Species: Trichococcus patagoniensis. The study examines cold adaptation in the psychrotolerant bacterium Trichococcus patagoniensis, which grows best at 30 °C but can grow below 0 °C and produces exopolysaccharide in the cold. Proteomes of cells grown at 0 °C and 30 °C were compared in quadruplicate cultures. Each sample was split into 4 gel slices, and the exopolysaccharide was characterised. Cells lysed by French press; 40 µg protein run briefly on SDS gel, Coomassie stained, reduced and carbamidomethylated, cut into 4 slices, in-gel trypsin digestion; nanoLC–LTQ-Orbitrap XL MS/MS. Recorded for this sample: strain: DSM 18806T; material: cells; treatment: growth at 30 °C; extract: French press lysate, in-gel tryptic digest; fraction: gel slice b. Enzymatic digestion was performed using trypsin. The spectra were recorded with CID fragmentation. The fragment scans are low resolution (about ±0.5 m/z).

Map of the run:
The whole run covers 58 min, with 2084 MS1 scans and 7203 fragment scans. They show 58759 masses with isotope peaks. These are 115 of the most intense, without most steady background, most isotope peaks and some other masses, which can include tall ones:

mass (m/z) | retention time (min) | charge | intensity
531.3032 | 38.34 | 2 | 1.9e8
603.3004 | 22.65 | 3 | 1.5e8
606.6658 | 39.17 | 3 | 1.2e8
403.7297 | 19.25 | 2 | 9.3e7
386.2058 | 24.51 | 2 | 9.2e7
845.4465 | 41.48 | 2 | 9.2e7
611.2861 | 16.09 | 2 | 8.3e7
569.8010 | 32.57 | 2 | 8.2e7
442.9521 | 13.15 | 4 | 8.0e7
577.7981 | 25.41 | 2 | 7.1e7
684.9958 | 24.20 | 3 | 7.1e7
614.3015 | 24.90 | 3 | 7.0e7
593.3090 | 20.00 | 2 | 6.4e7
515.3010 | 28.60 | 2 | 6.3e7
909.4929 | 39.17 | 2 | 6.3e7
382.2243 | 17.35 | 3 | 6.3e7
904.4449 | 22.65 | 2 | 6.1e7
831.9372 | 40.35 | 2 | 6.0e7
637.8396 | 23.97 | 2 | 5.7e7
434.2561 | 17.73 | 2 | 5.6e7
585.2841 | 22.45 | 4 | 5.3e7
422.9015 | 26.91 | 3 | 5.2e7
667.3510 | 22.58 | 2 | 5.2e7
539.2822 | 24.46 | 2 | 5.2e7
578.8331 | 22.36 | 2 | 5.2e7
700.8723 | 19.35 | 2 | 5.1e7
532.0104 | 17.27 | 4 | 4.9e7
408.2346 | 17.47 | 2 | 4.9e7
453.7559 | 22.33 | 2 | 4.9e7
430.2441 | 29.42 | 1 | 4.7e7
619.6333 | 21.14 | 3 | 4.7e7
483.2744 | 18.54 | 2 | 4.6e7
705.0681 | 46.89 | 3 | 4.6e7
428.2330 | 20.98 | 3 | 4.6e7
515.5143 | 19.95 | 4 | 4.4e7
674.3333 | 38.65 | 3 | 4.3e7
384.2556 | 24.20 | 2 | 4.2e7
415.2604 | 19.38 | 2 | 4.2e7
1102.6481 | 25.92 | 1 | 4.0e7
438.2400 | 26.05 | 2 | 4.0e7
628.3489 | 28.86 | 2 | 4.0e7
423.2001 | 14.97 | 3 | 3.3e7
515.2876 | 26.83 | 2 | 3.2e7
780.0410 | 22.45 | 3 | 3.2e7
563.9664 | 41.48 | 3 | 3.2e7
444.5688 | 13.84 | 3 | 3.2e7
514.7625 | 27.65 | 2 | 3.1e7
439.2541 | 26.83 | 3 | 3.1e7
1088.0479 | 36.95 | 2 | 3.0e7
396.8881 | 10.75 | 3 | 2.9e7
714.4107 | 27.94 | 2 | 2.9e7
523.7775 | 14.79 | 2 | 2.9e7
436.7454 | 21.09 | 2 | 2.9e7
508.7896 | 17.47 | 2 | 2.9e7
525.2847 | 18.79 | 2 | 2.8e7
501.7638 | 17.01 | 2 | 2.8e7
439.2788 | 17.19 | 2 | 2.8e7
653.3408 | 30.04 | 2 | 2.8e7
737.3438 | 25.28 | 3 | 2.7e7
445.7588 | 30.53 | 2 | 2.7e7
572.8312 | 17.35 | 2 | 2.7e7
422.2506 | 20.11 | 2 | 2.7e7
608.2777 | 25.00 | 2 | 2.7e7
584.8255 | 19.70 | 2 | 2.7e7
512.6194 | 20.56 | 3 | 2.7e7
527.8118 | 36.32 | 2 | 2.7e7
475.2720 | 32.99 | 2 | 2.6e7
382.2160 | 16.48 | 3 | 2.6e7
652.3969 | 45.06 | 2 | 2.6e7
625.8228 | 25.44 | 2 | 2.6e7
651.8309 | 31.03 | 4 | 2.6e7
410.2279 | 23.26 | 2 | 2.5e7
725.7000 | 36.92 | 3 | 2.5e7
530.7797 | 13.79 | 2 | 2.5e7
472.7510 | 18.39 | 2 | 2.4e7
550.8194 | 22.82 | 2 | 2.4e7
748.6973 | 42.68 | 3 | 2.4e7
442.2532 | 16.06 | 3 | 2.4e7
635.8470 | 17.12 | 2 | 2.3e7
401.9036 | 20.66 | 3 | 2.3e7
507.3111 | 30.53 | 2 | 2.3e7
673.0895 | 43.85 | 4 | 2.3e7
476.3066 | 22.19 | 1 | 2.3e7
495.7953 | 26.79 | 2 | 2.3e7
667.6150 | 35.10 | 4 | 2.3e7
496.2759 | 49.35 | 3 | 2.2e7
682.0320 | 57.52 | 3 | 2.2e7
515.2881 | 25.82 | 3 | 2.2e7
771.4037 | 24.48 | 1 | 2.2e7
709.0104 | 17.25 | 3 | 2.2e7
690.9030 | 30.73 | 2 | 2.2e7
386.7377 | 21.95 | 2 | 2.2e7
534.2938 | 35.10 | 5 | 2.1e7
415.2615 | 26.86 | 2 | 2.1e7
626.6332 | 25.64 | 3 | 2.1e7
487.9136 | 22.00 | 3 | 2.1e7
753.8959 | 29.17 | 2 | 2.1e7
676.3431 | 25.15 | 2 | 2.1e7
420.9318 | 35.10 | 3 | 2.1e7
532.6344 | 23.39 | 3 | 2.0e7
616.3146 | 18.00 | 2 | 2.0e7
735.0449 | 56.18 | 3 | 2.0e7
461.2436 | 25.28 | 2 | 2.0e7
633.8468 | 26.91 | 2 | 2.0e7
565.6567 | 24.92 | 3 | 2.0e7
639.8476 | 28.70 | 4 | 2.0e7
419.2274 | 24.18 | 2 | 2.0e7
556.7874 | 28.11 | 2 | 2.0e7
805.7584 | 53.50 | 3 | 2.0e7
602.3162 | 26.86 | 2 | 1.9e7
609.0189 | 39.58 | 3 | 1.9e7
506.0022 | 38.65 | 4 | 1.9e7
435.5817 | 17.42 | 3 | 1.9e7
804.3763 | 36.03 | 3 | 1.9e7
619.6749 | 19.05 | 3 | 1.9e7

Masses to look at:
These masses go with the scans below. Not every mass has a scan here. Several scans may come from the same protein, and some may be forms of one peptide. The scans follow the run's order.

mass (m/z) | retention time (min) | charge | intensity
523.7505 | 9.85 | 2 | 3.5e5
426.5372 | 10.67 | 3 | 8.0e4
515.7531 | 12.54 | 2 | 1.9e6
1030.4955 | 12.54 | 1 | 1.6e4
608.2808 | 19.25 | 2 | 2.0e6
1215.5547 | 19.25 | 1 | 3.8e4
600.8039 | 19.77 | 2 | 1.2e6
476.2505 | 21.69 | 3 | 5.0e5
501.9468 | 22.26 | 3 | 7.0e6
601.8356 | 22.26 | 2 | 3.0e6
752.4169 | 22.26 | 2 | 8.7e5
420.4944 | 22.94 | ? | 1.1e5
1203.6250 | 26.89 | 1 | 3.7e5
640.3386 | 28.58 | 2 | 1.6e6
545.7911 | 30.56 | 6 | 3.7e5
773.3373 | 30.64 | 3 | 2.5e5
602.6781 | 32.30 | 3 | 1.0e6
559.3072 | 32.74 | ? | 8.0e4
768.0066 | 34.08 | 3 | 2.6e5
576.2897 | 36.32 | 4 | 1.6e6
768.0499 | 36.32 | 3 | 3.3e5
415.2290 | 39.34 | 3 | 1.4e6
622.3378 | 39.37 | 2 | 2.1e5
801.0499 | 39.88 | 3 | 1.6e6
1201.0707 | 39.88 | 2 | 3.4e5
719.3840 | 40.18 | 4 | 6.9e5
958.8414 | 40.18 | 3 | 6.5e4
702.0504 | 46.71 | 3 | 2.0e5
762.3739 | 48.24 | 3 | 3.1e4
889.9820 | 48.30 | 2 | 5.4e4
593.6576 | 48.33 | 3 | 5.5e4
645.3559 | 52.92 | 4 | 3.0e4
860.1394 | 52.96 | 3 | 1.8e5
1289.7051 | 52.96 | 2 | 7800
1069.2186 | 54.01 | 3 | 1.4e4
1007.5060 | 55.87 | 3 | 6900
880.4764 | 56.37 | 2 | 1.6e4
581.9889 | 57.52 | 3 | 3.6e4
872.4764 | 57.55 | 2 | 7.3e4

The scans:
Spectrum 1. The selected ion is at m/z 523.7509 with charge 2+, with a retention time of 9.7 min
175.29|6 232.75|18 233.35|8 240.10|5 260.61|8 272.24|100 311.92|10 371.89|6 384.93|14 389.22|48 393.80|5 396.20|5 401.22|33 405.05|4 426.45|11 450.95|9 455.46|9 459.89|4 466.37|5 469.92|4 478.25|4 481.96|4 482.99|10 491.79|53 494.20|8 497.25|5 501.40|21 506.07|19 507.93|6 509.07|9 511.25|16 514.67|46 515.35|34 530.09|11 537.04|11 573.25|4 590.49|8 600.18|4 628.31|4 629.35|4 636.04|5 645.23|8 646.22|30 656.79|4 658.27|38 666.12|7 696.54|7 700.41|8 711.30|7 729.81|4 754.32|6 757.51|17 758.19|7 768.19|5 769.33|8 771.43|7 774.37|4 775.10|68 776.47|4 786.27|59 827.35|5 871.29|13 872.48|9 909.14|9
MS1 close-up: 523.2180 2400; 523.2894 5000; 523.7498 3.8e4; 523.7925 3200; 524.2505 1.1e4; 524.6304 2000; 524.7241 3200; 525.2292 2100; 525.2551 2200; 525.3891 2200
First choice: M(ox)LQQEEPR, 99%
Source protein: GDP-mannose 4,6-dehydratase (gmd, A0A2T5IQ36)
Ion assignments: 272.24: y2 | 775.10: b6 | 786.27: y6 | 389.22: b3 | 514.67: prec-H2O 2+ | 658.27: y5 | 401.22: y3 | 646.22: b5 | 530.09: y4 | 769.33: y6-NH3 | 758.19: b6-NH3 | 393.80: y6 2+ | 628.31: b5-H2O

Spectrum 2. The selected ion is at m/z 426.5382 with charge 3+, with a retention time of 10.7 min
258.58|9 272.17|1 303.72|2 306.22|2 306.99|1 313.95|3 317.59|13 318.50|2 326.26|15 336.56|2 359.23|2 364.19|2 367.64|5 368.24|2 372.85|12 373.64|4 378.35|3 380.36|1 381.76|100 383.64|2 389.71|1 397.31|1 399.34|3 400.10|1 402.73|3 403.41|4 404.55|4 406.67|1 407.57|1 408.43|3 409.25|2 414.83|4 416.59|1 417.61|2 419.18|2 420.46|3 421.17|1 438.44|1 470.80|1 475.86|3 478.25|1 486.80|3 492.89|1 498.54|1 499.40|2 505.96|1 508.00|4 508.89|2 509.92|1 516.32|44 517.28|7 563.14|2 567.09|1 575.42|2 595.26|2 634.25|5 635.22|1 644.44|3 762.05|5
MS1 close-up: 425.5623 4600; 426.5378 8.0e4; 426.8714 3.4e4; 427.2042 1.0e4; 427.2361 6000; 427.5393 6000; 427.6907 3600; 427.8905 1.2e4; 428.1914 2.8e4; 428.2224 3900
First choice: AGHHC(cam)AQPLMR, 99%
Source protein: cysteine desulfurase (C8U37_1128, A0A2T5IIS8)
Ion assignments: 381.76: b7 2+ | 516.32: y4 | 317.59: b6 2+ | 372.85: b7-H2O 2+ | 258.58: y4 2+ | 517.28: y4 isotope | 634.25: b6 | 486.80: b9 2+ | 644.44: y5 | 419.18: y3 | 563.14: b5 | 306.22: y2 | 635.22: b6 isotope

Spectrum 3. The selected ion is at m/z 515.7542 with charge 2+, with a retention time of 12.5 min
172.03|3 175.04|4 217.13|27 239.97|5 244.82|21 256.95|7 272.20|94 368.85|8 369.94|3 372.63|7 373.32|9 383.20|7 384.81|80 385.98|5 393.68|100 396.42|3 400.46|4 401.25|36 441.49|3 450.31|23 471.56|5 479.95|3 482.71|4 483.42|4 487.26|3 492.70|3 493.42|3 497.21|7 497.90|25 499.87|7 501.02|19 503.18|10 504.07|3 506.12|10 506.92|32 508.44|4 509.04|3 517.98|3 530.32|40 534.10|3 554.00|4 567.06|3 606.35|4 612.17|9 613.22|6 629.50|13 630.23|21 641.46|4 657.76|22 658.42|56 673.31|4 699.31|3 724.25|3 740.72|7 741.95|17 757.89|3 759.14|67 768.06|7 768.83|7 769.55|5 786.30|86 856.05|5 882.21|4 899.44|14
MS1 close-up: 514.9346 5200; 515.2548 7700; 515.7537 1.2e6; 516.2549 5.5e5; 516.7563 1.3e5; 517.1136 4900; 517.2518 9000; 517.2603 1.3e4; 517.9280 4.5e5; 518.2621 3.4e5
Relative to scan 1, this peptide measures about 15.99 Da lighter. The peaks in common include that scan's y2, y3, y4, y5, y6 and y6 2+. Shifted by that mass: scan 1's b3 to 373.32, b5 to 630.23, b6 to 759.14.
First choice: MLQQEEPR, 99%
Source protein: GDP-mannose 4,6-dehydratase (gmd, A0A2T5IQ36)
Ion assignments: 393.68: y6 2+ | 272.20: y2 | 786.30: y6 | 759.14: b6 | 658.42: y5 | 530.32: y4 | 401.25: y3 | 506.92: prec-H2O 2+ | 217.13: a2 | 450.31: y7 2+ | 244.82: b2 | 630.23: b5 | 501.02: b4 | 899.44: y7 | 612.17: b5-H2O | 373.32: b3 | 383.20: y3-H2O | 175.04: y1

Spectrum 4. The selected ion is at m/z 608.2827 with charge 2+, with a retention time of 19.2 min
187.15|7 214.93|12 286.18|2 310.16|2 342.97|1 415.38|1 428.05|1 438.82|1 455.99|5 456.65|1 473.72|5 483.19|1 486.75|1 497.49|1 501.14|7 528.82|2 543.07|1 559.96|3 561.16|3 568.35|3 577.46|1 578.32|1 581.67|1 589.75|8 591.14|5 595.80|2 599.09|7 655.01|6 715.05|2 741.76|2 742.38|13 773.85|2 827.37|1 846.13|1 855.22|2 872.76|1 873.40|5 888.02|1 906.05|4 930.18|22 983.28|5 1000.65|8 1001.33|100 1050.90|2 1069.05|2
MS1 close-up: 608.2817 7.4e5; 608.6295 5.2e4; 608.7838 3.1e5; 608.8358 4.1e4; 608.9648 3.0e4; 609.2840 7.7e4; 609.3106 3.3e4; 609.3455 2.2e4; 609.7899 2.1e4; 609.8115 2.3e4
First choice: TIAGMSSEEYK, 99%
Source protein: GDP-mannose 4,6-dehydratase (gmd, A0A2T5IQ36)
Ion assignments: 1001.33: y9 | 930.18: y8 | 742.38: y6 | 214.93: b2 | 501.14: y9 2+ | 599.09: prec-H2O 2+ | 187.15: a2 | 655.01: y5 | 455.99: b5-H2O | 983.28: y9-H2O | 873.40: y7 | 906.05: b9 | 561.16: b6 | 568.35: y4 | 855.22: y7-H2O

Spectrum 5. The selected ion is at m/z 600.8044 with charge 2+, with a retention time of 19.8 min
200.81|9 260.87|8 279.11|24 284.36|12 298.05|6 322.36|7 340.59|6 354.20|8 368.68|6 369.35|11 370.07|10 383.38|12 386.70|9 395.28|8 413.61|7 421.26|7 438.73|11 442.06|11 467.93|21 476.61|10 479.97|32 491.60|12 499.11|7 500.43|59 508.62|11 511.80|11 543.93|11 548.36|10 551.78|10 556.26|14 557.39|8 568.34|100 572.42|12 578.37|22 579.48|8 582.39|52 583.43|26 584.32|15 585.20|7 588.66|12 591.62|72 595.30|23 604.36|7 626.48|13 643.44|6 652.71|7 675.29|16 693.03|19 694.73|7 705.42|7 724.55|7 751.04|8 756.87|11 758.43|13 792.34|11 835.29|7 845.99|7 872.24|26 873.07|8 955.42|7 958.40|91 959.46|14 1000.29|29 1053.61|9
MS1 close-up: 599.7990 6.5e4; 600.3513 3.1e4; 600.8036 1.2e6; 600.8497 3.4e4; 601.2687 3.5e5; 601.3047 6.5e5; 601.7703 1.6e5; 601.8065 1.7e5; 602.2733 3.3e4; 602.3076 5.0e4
First choice: TVQNYSVYAR, 99%
Source protein: P-type Ca(2+) transporter (C8U37_10563, A0A2T5IMW7)
Ion assignments: 591.62: prec-H2O 2+ | 500.43: y8 2+ | 1000.29: y8 | 872.24: y7 | 595.30: y5 | 693.03: b6 | 675.29: b6-H2O | 758.43: y6 | 792.34: b7 | 200.81: b2 | 873.07: y7 isotope | 955.42: b8 | 298.05: y5 2+

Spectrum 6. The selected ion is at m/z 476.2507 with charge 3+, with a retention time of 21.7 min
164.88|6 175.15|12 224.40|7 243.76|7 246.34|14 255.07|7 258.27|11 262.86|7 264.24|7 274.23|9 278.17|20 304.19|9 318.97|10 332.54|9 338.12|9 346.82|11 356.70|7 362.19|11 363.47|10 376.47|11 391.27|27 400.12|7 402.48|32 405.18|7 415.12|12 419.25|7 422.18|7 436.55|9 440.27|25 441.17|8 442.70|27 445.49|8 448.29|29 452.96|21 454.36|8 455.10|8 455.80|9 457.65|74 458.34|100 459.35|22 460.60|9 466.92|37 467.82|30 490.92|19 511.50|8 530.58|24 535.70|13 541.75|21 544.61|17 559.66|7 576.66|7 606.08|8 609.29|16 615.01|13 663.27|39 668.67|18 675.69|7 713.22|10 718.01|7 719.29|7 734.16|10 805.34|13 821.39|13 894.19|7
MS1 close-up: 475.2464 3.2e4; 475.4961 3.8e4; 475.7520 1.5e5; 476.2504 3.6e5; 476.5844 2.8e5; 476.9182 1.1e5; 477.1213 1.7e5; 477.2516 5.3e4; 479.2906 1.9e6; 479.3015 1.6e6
First choice: TPFYPKSPYGAAK, 95%
Source protein: GDP-mannose 4,6-dehydratase (gmd, A0A2T5IQ36)
Ion assignments: 663.27: y12 2+ | 402.48: b7-H2O 2+ or y8-H2O 2+ | 541.75: y10 2+ or b9 2+ | 615.01: y11 2+ | 821.39: b7 or y8

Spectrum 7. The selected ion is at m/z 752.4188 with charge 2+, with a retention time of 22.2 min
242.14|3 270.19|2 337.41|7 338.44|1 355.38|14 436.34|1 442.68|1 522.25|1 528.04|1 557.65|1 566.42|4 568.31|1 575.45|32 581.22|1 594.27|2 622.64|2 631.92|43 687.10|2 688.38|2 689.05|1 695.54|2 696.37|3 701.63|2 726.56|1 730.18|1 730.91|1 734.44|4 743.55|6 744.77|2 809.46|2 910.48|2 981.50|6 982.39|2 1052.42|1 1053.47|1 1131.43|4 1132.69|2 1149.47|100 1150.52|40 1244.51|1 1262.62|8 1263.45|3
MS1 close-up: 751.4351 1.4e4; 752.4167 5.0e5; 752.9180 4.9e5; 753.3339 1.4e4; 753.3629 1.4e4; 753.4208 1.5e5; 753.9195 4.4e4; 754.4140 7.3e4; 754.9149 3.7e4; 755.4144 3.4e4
First choice: LKIPAGTQTGTNFR, 99%
Source protein: Chaperone protein DnaJ (dnaJ, A0A2T5ILN7)
Ion assignments: 1149.47: y11 | 631.92: y12 2+ | 1150.52: y11 isotope | 575.45: y11 2+ | 355.38: b3 | 1262.62: y12 | 337.41: b3-H2O | 743.55: prec-H2O 2+ | 981.50: y9 | 1131.43: y11-H2O | 566.42: y11-H2O 2+ | 242.14: b2 | 1263.45: y12 isotope | 696.37: y13 2+ | 982.39: y9 isotope | 809.46: b8 | 594.27: y5 | 910.48: b9

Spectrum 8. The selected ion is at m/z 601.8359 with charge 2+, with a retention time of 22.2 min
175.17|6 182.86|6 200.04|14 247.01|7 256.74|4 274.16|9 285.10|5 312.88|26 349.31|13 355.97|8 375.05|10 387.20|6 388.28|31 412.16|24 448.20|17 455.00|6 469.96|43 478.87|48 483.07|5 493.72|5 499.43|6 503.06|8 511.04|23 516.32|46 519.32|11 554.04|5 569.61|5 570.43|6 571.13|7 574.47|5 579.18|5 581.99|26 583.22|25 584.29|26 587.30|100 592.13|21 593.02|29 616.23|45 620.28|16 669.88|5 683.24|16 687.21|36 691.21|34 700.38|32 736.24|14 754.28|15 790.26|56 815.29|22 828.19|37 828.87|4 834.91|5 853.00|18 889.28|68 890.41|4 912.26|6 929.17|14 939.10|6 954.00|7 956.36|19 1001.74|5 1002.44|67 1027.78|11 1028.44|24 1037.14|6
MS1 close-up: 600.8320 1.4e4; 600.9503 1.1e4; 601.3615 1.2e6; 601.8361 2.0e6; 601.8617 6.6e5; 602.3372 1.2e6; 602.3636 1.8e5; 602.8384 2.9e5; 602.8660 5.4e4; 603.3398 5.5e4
First choice: FVQQLAQNVR, 99%
Source protein: Probable tRNA sulfurtransferase (thiI, A0A2T5IR58)
Ion assignments: 587.30: y5 | 478.87: y8 2+ | 516.32: y4 | 616.23: b5 | 828.19: y7 | 687.21: b6 | 700.38: y6 | 388.28: y3 | 593.02: prec-H2O 2+ | 1028.44: b9 | 815.29: b7 | 956.36: y8 | 683.24: y6-NH3 | 929.17: b8 | 375.05: b3 | 274.16: y2 | 503.06: b4 | 247.01: b2 | 175.17: y1 | 912.26: b8-NH3

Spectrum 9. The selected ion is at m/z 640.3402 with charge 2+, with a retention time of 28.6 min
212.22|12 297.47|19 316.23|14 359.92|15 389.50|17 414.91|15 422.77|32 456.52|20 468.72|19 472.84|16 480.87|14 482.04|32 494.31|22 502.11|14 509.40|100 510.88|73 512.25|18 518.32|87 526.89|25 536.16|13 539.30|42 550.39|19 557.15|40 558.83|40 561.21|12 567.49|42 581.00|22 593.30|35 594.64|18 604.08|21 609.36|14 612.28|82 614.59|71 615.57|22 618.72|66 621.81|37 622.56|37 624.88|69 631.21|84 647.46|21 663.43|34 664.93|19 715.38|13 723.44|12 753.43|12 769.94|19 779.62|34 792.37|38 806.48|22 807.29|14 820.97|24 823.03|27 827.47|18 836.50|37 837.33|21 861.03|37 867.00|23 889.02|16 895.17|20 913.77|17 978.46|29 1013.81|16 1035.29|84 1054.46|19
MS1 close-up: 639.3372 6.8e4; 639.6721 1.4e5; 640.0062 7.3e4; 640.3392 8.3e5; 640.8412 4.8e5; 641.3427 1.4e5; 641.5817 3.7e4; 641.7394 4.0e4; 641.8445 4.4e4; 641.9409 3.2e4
First choice: MLGPTGSGVLYGK, 90%
Source protein: cysteine desulfurase (C8U37_1128, A0A2T5IIS8)
Ion assignments: 518.32: y11 2+ | 1035.29: y11 | 631.21: prec-H2O 2+ | 557.15: b6 | 978.46: y10 | 561.21: y5-H2O | 723.44: y7

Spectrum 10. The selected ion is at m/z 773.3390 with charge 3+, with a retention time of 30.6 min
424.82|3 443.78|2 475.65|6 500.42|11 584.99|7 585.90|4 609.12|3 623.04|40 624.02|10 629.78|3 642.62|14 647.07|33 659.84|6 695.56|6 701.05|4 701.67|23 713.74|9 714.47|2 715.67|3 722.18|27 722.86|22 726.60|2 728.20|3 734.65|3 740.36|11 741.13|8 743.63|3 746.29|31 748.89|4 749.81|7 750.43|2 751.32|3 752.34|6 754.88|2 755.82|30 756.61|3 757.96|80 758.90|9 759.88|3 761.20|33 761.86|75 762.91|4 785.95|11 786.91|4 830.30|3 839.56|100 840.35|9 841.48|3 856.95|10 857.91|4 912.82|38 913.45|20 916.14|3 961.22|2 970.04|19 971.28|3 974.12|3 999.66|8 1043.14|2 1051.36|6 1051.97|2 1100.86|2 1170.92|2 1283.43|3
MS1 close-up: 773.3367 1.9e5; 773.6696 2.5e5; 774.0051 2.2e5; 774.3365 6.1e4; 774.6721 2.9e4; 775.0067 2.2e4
First choice: ESYNM(ox)YAC(cam)NGILFNHESPR, 99%
Source protein: GDP-mannose 4,6-dehydratase (gmd, A0A2T5IQ36)
Ion assignments: 839.56: y14 2+ | 757.96: y13 2+ | 912.82: y15 2+ | 647.07: y16 3+ | 722.18: y12 2+ or y6-NH3 | 701.67: y17 3+ | 970.04: y16 2+ | 642.62: y11 2+ | 500.42: y8 2+ | 713.74: y12-H2O 2+ or y12-NH3 2+ | 999.66: y8

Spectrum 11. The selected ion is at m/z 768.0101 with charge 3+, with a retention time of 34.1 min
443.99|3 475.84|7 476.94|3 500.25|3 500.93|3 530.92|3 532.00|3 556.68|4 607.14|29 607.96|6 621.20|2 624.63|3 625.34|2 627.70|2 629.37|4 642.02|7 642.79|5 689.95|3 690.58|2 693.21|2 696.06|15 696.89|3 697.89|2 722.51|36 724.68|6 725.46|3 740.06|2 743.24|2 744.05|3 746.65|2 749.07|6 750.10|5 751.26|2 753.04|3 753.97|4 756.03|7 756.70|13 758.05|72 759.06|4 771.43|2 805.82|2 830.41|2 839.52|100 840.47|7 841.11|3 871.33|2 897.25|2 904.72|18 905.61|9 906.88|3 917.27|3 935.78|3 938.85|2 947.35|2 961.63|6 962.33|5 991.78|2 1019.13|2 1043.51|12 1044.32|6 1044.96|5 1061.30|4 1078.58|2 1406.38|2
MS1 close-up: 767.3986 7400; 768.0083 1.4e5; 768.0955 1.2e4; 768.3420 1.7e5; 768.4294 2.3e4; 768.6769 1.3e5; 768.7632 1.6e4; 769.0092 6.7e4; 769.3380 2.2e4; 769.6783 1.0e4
Relative to scan 10, this peptide measures about 15.99 Da lighter. The peaks in common include scan 10's y13 2+. Moved by the same mass, divided by the ion's charge: that scan's y15 2+ to 904.72, y17 3+ to 696.06.
First choice: ESYNMYAC(cam)NGILFNHESPR, 99%
Source protein: GDP-mannose 4,6-dehydratase (gmd, A0A2T5IQ36)
Ion assignments: 839.52: y14 2+ or b14 2+ | 758.05: y13 2+ | 722.51: y12 2+ | 607.14: b5-H2O | 904.72: y15 2+ | 696.06: y17 3+ | 1043.51: y17 2+ | 607.96: b5-H2O isotope

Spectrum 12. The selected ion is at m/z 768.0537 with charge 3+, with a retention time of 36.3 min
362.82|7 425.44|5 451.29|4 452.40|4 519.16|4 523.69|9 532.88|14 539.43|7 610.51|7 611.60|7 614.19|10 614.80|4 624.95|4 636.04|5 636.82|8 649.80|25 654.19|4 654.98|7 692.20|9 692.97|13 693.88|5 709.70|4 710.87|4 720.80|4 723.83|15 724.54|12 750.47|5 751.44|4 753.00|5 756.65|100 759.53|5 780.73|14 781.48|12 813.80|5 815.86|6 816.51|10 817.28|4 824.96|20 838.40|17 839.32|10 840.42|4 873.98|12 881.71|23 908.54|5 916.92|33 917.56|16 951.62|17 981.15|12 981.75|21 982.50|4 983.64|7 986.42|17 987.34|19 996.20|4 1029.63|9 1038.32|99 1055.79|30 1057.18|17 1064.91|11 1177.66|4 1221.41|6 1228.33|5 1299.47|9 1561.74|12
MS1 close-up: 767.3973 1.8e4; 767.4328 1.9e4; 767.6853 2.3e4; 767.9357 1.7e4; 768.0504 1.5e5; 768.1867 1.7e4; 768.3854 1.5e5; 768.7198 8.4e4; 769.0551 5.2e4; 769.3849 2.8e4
First choice: QVLEAIQHYYAFDNANIHR, 99%
Source protein: cysteine desulfurase (C8U37_1128, A0A2T5IIS8)
Ion assignments: 1038.32: y17 2+ | 916.92: y15 2+ | 1055.79: b18-H2O 2+ | 649.80: b11-H2O 2+ | 881.71: y14 2+ | 981.75: y16 2+ | 824.96: y13 2+ | 987.34: b17-H2O 2+ or b17-NH3 2+ | 986.42: y8 | 723.83: b12-NH3 2+ or b12-H2O 2+ | 532.88: b9-H2O 2+ | 724.54: y6 | 1064.91: b18 2+ | 614.19: b10-H2O 2+ | 692.20: y11 2+ | 362.82: y6 2+ | 539.43: y4 | 815.86: y13-H2O 2+ | 654.19: b6 | 996.20: b17 2+

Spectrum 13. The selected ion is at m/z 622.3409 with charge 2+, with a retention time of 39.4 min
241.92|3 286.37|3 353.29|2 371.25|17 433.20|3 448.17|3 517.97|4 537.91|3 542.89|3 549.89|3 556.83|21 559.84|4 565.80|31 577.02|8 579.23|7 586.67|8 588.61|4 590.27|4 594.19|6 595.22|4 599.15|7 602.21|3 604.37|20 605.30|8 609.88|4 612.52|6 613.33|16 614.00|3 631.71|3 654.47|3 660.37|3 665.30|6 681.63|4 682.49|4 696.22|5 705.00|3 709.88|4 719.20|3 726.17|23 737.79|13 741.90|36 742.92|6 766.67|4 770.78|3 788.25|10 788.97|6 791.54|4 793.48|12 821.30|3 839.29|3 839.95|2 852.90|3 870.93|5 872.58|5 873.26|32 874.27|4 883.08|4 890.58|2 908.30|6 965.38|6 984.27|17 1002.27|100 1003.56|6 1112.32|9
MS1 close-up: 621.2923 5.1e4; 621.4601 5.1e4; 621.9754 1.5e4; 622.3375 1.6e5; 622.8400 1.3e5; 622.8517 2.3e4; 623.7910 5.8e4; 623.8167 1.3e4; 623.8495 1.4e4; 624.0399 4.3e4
First choice: IKEFFKDGFI, 99%
Source protein: cysteine desulfurase (C8U37_1128, A0A2T5IIS8)
Ion assignments: 1002.27: y8 | 873.26: y7 | 565.80: y9 2+ | 726.17: y6 | 556.83: b9 2+ or y9-H2O 2+ | 371.25: b3 | 984.27: y8-H2O | 613.33: prec-H2O 2+ | 793.48: b6 | 1112.32: b9 | 579.23: y5 | 665.30: b5 | 965.38: b8 | 908.30: b7 | 874.27: y7 isotope

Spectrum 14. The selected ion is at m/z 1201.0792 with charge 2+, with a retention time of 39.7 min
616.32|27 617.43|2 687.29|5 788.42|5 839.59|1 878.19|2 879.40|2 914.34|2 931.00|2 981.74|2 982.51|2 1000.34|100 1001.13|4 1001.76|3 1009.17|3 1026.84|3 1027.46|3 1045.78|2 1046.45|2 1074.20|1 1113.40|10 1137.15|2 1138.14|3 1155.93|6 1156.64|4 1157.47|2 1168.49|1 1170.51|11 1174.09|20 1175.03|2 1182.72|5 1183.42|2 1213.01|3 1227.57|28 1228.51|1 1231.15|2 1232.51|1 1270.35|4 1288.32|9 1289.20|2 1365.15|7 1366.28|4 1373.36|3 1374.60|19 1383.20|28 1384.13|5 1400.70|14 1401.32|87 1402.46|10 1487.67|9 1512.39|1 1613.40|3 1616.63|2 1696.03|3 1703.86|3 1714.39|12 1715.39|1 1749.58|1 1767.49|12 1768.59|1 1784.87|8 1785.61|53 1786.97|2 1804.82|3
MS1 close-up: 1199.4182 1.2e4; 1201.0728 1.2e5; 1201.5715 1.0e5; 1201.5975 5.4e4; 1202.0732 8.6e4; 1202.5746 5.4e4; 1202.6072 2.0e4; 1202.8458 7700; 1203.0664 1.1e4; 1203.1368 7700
First choice: FYQASTSELFGGLPDTAPQSER, 99%
Source protein: GDP-mannose 4,6-dehydratase (gmd, A0A2T5IQ36)
Ion assignments: 1000.34: y9 | 1401.32: b13 | 1785.61: b17 | 1227.57: y12 | 616.32: y5 | 1374.60: y13 | 1170.51: y11 | 1113.40: y10 | 1402.46: b13 isotope | 1288.32: b12 | 1487.67: y14 | 687.29: y6 | 788.42: y7 | 1270.35: b12-H2O | 1009.17: b9-H2O | 1703.86: y16 | 1027.46: b9 | 1804.82: y17 | 1289.20: b12 isotope | 617.43: y5 isotope | 1228.51: y12 isotope

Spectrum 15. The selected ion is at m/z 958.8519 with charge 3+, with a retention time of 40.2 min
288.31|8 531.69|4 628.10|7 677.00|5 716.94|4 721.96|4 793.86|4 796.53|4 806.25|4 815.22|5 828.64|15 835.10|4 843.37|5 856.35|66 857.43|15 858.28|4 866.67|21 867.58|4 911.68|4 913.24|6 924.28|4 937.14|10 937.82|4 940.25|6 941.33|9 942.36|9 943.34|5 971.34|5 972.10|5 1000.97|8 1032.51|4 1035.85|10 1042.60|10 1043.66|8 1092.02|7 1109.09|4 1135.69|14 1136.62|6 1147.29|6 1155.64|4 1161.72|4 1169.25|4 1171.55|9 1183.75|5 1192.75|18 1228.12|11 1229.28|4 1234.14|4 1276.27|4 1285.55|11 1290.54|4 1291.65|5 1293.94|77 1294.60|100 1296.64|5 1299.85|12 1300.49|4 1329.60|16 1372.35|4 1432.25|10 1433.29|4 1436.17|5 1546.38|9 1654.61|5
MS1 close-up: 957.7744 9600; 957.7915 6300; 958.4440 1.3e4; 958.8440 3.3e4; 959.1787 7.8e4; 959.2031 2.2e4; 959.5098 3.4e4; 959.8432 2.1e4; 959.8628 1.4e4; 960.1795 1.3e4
First choice: LYDVNSLKVEEAALTGESVPVEKDLR, 90%
Source protein: P-type Ca(2+) transporter (C8U37_10563, A0A2T5IMW7)
Ion assignments: 1294.60: b24 2+ | 856.35: y7 | 866.67: y24 3+ | 1192.75: y22 2+ | 1329.60: y12 | 828.64: y23 3+ | 1135.69: y21 2+ | 1299.85: y24 2+ | 1228.12: b23-NH3 2+ or b23-H2O 2+ | 1285.55: b24-NH3 2+ or b24-H2O 2+ | 1035.85: y19 2+ | 1042.60: y9 | 1171.55: y10 | 1043.66: y9 isotope | 1000.97: b19-H2O 2+ | 288.31: y2 | 1092.02: y20 2+ | 971.34: y18 2+ | 843.37: b16-H2O 2+ | 1290.54: b11 | 721.96: y13 2+ | 1032.51: b9 | 716.94: b13 2+ | 1161.72: b10

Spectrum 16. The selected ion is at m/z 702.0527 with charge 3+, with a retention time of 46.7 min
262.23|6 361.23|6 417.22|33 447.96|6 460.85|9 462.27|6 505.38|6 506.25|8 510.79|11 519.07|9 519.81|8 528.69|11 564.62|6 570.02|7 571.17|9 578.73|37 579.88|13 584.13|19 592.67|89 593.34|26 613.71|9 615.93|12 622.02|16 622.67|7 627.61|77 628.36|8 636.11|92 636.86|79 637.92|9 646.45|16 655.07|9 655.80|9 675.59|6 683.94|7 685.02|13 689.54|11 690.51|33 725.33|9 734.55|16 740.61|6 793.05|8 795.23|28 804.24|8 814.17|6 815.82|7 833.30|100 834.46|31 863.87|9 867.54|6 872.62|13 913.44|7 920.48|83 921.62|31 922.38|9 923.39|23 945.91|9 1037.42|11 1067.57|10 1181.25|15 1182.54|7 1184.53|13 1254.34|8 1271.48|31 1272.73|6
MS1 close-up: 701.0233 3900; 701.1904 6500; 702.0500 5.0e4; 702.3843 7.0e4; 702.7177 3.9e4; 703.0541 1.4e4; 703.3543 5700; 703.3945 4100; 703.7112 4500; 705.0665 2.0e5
First choice: LQHVFGIQNFSPVYLVSR, 99%
Source protein: Probable tRNA sulfurtransferase (thiI, A0A2T5IR58)
Ion assignments: 833.30: y7 | 636.11: b11 2+ | 592.67: b10 2+ | 920.48: y8 | 417.22: y7 2+ | 1271.48: b11 | 921.62: y8 isotope | 834.46: y7 isotope | 795.23: b7 | 923.39: b8 | 734.55: b13 2+ | 872.62: b15 2+ | 685.02: b12 2+ | 1184.53: b10 | 1037.42: b9 | 1067.57: y9 | 725.33: b13-H2O 2+ | 460.85: y8 2+ | 655.07: y11 2+ | 519.07: b9 2+ | 815.82: b14 2+ | 262.23: y2 | 462.27: b8 2+ | 740.61: y13 2+ | 814.17: y14 2+

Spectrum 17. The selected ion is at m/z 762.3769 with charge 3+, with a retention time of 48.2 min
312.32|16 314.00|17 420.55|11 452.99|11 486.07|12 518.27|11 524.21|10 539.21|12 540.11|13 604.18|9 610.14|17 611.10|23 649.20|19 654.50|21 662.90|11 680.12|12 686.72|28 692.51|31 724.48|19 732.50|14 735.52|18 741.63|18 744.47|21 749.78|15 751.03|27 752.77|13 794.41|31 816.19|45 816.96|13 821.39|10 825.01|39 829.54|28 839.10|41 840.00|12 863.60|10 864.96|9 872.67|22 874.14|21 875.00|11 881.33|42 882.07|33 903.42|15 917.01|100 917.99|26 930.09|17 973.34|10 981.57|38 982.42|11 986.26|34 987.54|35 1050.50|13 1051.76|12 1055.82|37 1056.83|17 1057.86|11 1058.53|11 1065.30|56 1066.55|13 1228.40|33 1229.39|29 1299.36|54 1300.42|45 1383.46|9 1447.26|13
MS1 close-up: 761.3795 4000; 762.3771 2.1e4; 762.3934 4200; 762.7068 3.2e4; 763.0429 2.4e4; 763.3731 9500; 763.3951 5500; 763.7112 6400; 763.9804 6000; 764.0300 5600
Relative to scan 12, the neutral mass is about 17.03 Da lighter. The peaks in common include that scan's y4, y8, y13 2+, y14 2+, y15 2+ and y16 2+. Shifted by that mass, divided by the ion's charge: scan 12's b17 2+ to 987.54.
First choice: (pyro)-QVLEAIQHYYAFDNANIHR, 99%
Source protein: cysteine desulfurase (C8U37_1128, A0A2T5IIS8)
Ion assignments: 917.01: y15 2+ | 1065.30: b9 | 1299.36: b11 | 1300.42: b11 isotope | 881.33: y14 2+ | 839.10: y7 | 825.01: y13 2+ | 981.57: y16 2+ | 1055.82: b18 2+ | 987.54: b17 2+ | 986.26: y8 | 1228.40: b10 | 692.51: y11 2+ or y17 3+ | 1229.39: b10 isotope | 611.10: y10 2+ | 654.50: y16 3+ | 610.14: y5 | 539.21: y4 | 840.00: y7 isotope | 452.99: b4 | 524.21: b9-H2O 2+ or b5 | 1383.46: y11

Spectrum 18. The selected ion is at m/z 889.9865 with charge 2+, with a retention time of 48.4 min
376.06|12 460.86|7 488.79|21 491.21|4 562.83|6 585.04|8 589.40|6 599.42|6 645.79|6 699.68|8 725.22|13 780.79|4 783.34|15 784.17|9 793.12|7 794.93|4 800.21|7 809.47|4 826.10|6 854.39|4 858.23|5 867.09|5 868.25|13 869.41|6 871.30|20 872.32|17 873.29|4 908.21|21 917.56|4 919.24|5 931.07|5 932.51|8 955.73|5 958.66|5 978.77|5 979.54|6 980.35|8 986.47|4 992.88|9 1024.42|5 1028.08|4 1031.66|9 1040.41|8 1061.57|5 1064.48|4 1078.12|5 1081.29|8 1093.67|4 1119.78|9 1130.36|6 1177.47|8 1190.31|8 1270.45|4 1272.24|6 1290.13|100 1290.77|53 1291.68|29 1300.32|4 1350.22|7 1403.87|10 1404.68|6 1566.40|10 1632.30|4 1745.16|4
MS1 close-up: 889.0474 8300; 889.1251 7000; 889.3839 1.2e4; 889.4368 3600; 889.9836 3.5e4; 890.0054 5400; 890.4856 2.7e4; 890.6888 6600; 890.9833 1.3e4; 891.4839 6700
First choice: LVYLPLTADGFVDVEK, 99%
Source protein: cysteine desulfurase (C8U37_1128, A0A2T5IIS8)
Ion assignments: 1290.77: y12 | 1291.68: y12 isotope | 908.21: y8 | 871.30: b8 | 376.06: b3 | 1566.40: y14 | 1403.87: y13 | 1190.31: b11 | 800.21: b7 | 793.12: y7 | 645.79: y12 2+ | 589.40: y5 | 986.47: b9

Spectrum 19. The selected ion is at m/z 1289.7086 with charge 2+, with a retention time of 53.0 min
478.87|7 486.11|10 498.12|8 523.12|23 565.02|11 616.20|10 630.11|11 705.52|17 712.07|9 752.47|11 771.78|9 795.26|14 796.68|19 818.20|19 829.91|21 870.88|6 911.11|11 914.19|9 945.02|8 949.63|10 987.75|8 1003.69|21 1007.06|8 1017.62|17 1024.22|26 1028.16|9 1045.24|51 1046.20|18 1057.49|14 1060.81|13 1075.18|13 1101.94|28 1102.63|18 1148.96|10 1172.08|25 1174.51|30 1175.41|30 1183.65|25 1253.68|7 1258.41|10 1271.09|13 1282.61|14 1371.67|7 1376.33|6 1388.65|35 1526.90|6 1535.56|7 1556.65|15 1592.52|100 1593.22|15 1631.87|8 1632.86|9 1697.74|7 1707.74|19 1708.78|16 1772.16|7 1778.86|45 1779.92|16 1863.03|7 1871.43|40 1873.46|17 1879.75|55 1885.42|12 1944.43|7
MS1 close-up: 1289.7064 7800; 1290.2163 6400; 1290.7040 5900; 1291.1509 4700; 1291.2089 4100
Compared with scan 18, this peptide measures about 799.44 Da heavier. Moved by the same mass, divided by the ion's charge: that scan's y5 to 1388.65 (y13 here), y7 to 1592.52 (y15 here), y8 to 1707.74 (y16 here), y12 2+ to 1045.24 (y20 2+ here).
First choice: LVYLPLTADGFVDVEKSAEVITAK, 99%
Source protein: cysteine desulfurase (C8U37_1128, A0A2T5IIS8)
Ion assignments: 1592.52: y15 | 1879.75: y18 | 1045.24: y20 2+ | 1778.86: y17 | 1388.65: y13 | 1174.51: y11 | 1101.94: y21 2+ | 1183.65: y22 2+ | 818.20: y8 | 1707.74: y16 | 796.68: y15 2+ | 1708.78: y16 isotope | 1779.92: y17 isotope | 1057.49: y10-H2O | 1632.86: b15 | 987.75: y19-H2O 2+ | 1535.56: y14 | 1371.67: y13-NH3 | 1863.03: y18-NH3

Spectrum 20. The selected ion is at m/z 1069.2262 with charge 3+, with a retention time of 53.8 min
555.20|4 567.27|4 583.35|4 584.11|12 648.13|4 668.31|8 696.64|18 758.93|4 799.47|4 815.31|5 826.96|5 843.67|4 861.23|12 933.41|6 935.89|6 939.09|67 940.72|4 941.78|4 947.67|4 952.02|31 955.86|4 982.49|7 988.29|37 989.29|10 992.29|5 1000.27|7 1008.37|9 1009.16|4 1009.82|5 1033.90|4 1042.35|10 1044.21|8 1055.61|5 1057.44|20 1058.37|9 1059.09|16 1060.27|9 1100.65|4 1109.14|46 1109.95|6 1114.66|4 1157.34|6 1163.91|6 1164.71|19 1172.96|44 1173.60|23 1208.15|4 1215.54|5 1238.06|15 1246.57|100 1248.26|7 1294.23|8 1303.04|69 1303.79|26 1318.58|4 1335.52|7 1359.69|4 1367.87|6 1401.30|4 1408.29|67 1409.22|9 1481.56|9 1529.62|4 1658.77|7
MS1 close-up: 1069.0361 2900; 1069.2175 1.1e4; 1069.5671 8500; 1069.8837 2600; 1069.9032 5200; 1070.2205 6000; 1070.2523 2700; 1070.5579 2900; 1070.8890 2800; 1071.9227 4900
First choice: QDFPILFQTVNDEPLIYLDNAATSQKPK, 99%
Source protein: cysteine desulfurase (C8U37_1128, A0A2T5IIS8)
Ion assignments: 1246.57: y22 2+ | 1303.04: y23 2+ | 939.09: y25 3+ | 1408.29: y25 2+ | 1109.14: y20 2+ | 1172.96: y21 2+ | 988.29: y26 3+ | 952.02: y17 2+ | 1238.06: y22-NH3 2+ or y22-H2O 2+ | 584.11: b5-NH3 | 861.23: b7 | 1042.35: y10-NH3 | 1008.37: b17-H2O 2+ | 1481.56: y26 2+ or b26 2+ | 668.31: y12 2+ | 1658.77: y15 | 1335.52: y12 | 935.89: b16 2+ | 1359.69: y24 2+ | 1529.62: b13-H2O

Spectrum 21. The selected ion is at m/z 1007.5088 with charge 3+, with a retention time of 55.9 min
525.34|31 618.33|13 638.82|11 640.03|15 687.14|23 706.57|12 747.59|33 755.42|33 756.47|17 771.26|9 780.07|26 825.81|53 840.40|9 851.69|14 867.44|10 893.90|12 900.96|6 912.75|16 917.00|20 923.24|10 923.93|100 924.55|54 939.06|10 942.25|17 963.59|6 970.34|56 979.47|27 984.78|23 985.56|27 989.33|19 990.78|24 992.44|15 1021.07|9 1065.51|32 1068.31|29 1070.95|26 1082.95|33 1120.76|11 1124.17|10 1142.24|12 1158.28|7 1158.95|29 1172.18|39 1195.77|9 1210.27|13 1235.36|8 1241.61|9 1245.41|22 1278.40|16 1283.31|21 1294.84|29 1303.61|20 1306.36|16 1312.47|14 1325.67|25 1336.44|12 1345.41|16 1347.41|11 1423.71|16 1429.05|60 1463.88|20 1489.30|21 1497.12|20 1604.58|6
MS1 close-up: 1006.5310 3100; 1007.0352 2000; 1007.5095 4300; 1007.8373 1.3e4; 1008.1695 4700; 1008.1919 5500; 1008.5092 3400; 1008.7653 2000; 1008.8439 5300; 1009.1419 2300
First choice: LGILDANSSAEAVITGAELNTISDDDFLR, 90%
Source protein: P-type Ca(2+) transporter (C8U37_10563, A0A2T5IMW7)
Ion assignments: 970.34: b20 2+ | 924.55: b10-H2O | 1423.71: b28 2+ | 867.44: y7 | 1021.07: b21 2+ | 1195.77: y10 | 1241.61: b13 | 963.59: y8-NH3

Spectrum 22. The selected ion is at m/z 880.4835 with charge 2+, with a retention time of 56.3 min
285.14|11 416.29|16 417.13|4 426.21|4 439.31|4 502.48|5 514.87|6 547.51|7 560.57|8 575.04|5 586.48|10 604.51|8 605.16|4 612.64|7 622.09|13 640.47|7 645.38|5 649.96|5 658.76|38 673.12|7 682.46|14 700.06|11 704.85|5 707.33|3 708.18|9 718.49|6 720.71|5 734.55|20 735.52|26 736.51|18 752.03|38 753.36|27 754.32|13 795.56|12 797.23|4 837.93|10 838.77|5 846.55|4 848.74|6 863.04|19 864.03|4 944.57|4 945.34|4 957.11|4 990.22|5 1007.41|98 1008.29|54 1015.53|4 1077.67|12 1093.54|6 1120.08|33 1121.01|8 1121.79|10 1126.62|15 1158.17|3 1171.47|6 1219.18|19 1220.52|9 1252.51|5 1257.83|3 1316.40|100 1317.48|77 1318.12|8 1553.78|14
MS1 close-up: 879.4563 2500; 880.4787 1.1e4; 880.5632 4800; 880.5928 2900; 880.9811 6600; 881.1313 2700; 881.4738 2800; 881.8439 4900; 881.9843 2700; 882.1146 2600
First choice: LGSWPVLPIFQVM(ox)EK, 99%
Source protein: Phosphoribosylformylglycinamidine cyclo-ligase (purM, A0A2T5IIF6)
Ion assignments: 1316.40: y11 | 1007.41: y8 | 1317.48: y11 isotope | 1008.29: y8 isotope | 658.76: y11 2+ | 752.03: y12 2+ | 753.36: b7 | 622.09: b6-H2O | 754.32: b7 isotope | 795.56: y13 2+ | 1220.52: b11-H2O | 560.57: y9 2+ | 990.22: y8-NH3 | 945.34: b9-H2O | 426.21: b4-H2O | 797.23: y6

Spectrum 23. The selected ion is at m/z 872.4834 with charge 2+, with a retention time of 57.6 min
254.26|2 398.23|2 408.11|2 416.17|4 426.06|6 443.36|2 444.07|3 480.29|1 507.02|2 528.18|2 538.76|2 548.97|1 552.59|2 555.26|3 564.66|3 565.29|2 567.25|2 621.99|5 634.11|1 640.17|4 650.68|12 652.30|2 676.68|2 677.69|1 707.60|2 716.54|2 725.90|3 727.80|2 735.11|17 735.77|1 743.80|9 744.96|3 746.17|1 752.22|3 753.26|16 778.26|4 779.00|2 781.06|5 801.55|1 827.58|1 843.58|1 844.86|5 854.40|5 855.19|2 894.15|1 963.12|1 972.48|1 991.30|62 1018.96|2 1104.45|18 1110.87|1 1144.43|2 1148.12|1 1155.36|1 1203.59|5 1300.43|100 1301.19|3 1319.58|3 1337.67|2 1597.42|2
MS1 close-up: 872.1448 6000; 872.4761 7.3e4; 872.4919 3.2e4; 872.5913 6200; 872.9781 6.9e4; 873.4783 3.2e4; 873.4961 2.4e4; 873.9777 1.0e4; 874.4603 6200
Against scan 22, the neutral mass is about 16.00 Da lighter. Recurring here: that scan's b7. Moved by the same mass, divided by the ion's charge: that scan's y6 to 781.06, y8 to 991.30, y11 to 1300.43, y11 2+ to 650.68, y12 2+ to 743.80.
First choice: LGSWPVLPIFQVMEK, 99%
Source protein: Phosphoribosylformylglycinamidine cyclo-ligase (purM, A0A2T5IIF6)
Ion assignments: 1300.43: y11 | 991.30: y8 | 1104.45: y9 | 735.11: b7-H2O or y12-H2O 2+ | 753.26: b7 | 650.68: y11 2+ | 743.80: y12 2+ | 426.06: b4-H2O | 781.06: y6 | 621.99: b6-H2O | 1203.59: y10 | 416.17: a4 | 778.26: y13-H2O 2+ | 640.17: b6 | 1319.58: b12-H2O | 444.07: b4

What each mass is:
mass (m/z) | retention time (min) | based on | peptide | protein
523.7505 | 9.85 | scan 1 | M(ox)LQQEEPR | gmd
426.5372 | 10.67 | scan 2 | AGHHC(cam)AQPLMR | cysteine desulfurase (A0A2T5IIS8)
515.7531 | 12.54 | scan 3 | MLQQEEPR | gmd
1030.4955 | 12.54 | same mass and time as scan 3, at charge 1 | MLQQEEPR | gmd
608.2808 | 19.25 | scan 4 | TIAGMSSEEYK | gmd
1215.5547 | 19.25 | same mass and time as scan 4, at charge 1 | TIAGMSSEEYK | gmd
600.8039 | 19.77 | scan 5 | TVQNYSVYAR | P-type Ca(2+) transporter (A0A2T5IMW7)
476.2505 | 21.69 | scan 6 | TPFYPKSPYGAAK | gmd
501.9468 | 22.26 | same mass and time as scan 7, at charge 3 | LKIPAGTQTGTNFR | dnaJ
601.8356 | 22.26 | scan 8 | FVQQLAQNVR | thiI
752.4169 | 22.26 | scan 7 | LKIPAGTQTGTNFR | dnaJ
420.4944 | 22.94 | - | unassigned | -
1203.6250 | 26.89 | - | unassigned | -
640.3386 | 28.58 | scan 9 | MLGPTGSGVLYGK | cysteine desulfurase (A0A2T5IIS8)
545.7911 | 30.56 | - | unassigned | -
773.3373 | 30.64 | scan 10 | ESYNM(ox)YAC(cam)NGILFNHESPR | gmd
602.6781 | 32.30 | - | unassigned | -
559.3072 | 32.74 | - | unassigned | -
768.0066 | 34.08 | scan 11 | ESYNMYAC(cam)NGILFNHESPR | gmd
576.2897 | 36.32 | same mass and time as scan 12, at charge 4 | QVLEAIQHYYAFDNANIHR | cysteine desulfurase (A0A2T5IIS8)
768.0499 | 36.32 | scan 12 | QVLEAIQHYYAFDNANIHR | cysteine desulfurase (A0A2T5IIS8)
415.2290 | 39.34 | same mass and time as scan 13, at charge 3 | IKEFFKDGFI | cysteine desulfurase (A0A2T5IIS8)
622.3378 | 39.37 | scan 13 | IKEFFKDGFI | cysteine desulfurase (A0A2T5IIS8)
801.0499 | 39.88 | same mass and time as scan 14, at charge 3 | FYQASTSELFGGLPDTAPQSER | gmd
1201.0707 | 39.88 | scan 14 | FYQASTSELFGGLPDTAPQSER | gmd
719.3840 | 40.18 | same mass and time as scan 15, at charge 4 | LYDVNSLKVEEAALTGESVPVEKDLR | P-type Ca(2+) transporter (A0A2T5IMW7)
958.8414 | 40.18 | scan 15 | LYDVNSLKVEEAALTGESVPVEKDLR | P-type Ca(2+) transporter (A0A2T5IMW7)
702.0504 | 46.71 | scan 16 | LQHVFGIQNFSPVYLVSR | thiI
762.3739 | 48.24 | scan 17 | (pyro)-QVLEAIQHYYAFDNANIHR | cysteine desulfurase (A0A2T5IIS8)
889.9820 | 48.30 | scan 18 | LVYLPLTADGFVDVEK | cysteine desulfurase (A0A2T5IIS8)
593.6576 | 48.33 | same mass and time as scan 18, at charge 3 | LVYLPLTADGFVDVEK | cysteine desulfurase (A0A2T5IIS8)
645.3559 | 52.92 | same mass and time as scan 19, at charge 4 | LVYLPLTADGFVDVEKSAEVITAK | cysteine desulfurase (A0A2T5IIS8)
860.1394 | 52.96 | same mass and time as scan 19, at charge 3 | LVYLPLTADGFVDVEKSAEVITAK | cysteine desulfurase (A0A2T5IIS8)
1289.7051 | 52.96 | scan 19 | LVYLPLTADGFVDVEKSAEVITAK | cysteine desulfurase (A0A2T5IIS8)
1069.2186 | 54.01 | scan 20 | QDFPILFQTVNDEPLIYLDNAATSQKPK | cysteine desulfurase (A0A2T5IIS8)
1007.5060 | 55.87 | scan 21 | LGILDANSSAEAVITGAELNTISDDDFLR | P-type Ca(2+) transporter (A0A2T5IMW7)
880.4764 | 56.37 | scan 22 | LGSWPVLPIFQVM(ox)EK | purM
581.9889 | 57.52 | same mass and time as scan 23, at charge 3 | LGSWPVLPIFQVMEK | purM
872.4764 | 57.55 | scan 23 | LGSWPVLPIFQVMEK | purM

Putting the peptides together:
- Scans 1, 3, 4, 6, 10, 11 and 14: 5 peptides of GDP-mannose 4,6-dehydratase (gmd, A0A2T5IQ36). These scans cover residues 125-159, 171-189, 238-245 and 341-351 of its 355 residues.
- Scans 2, 9, 12, 13, 17, 18, 19 and 20: 7 peptides of cysteine desulfurase (C8U37_1128, A0A2T5IIS8). These scans cover residues 9-55, 140-163, 226-238, 361-371 and 402-411 of its 411 residues.
- Scans 5, 15 and 21: 3 peptides of P-type Ca(2+) transporter (C8U37_10563, A0A2T5IMW7). These scans cover residues 159-184 and 558-596 of its 890 residues.
- Scans 8 and 16: 2 peptides of Probable tRNA sulfurtransferase (thiI, A0A2T5IR58). These scans cover residues 22-31 and 65-82 of its 404 residues.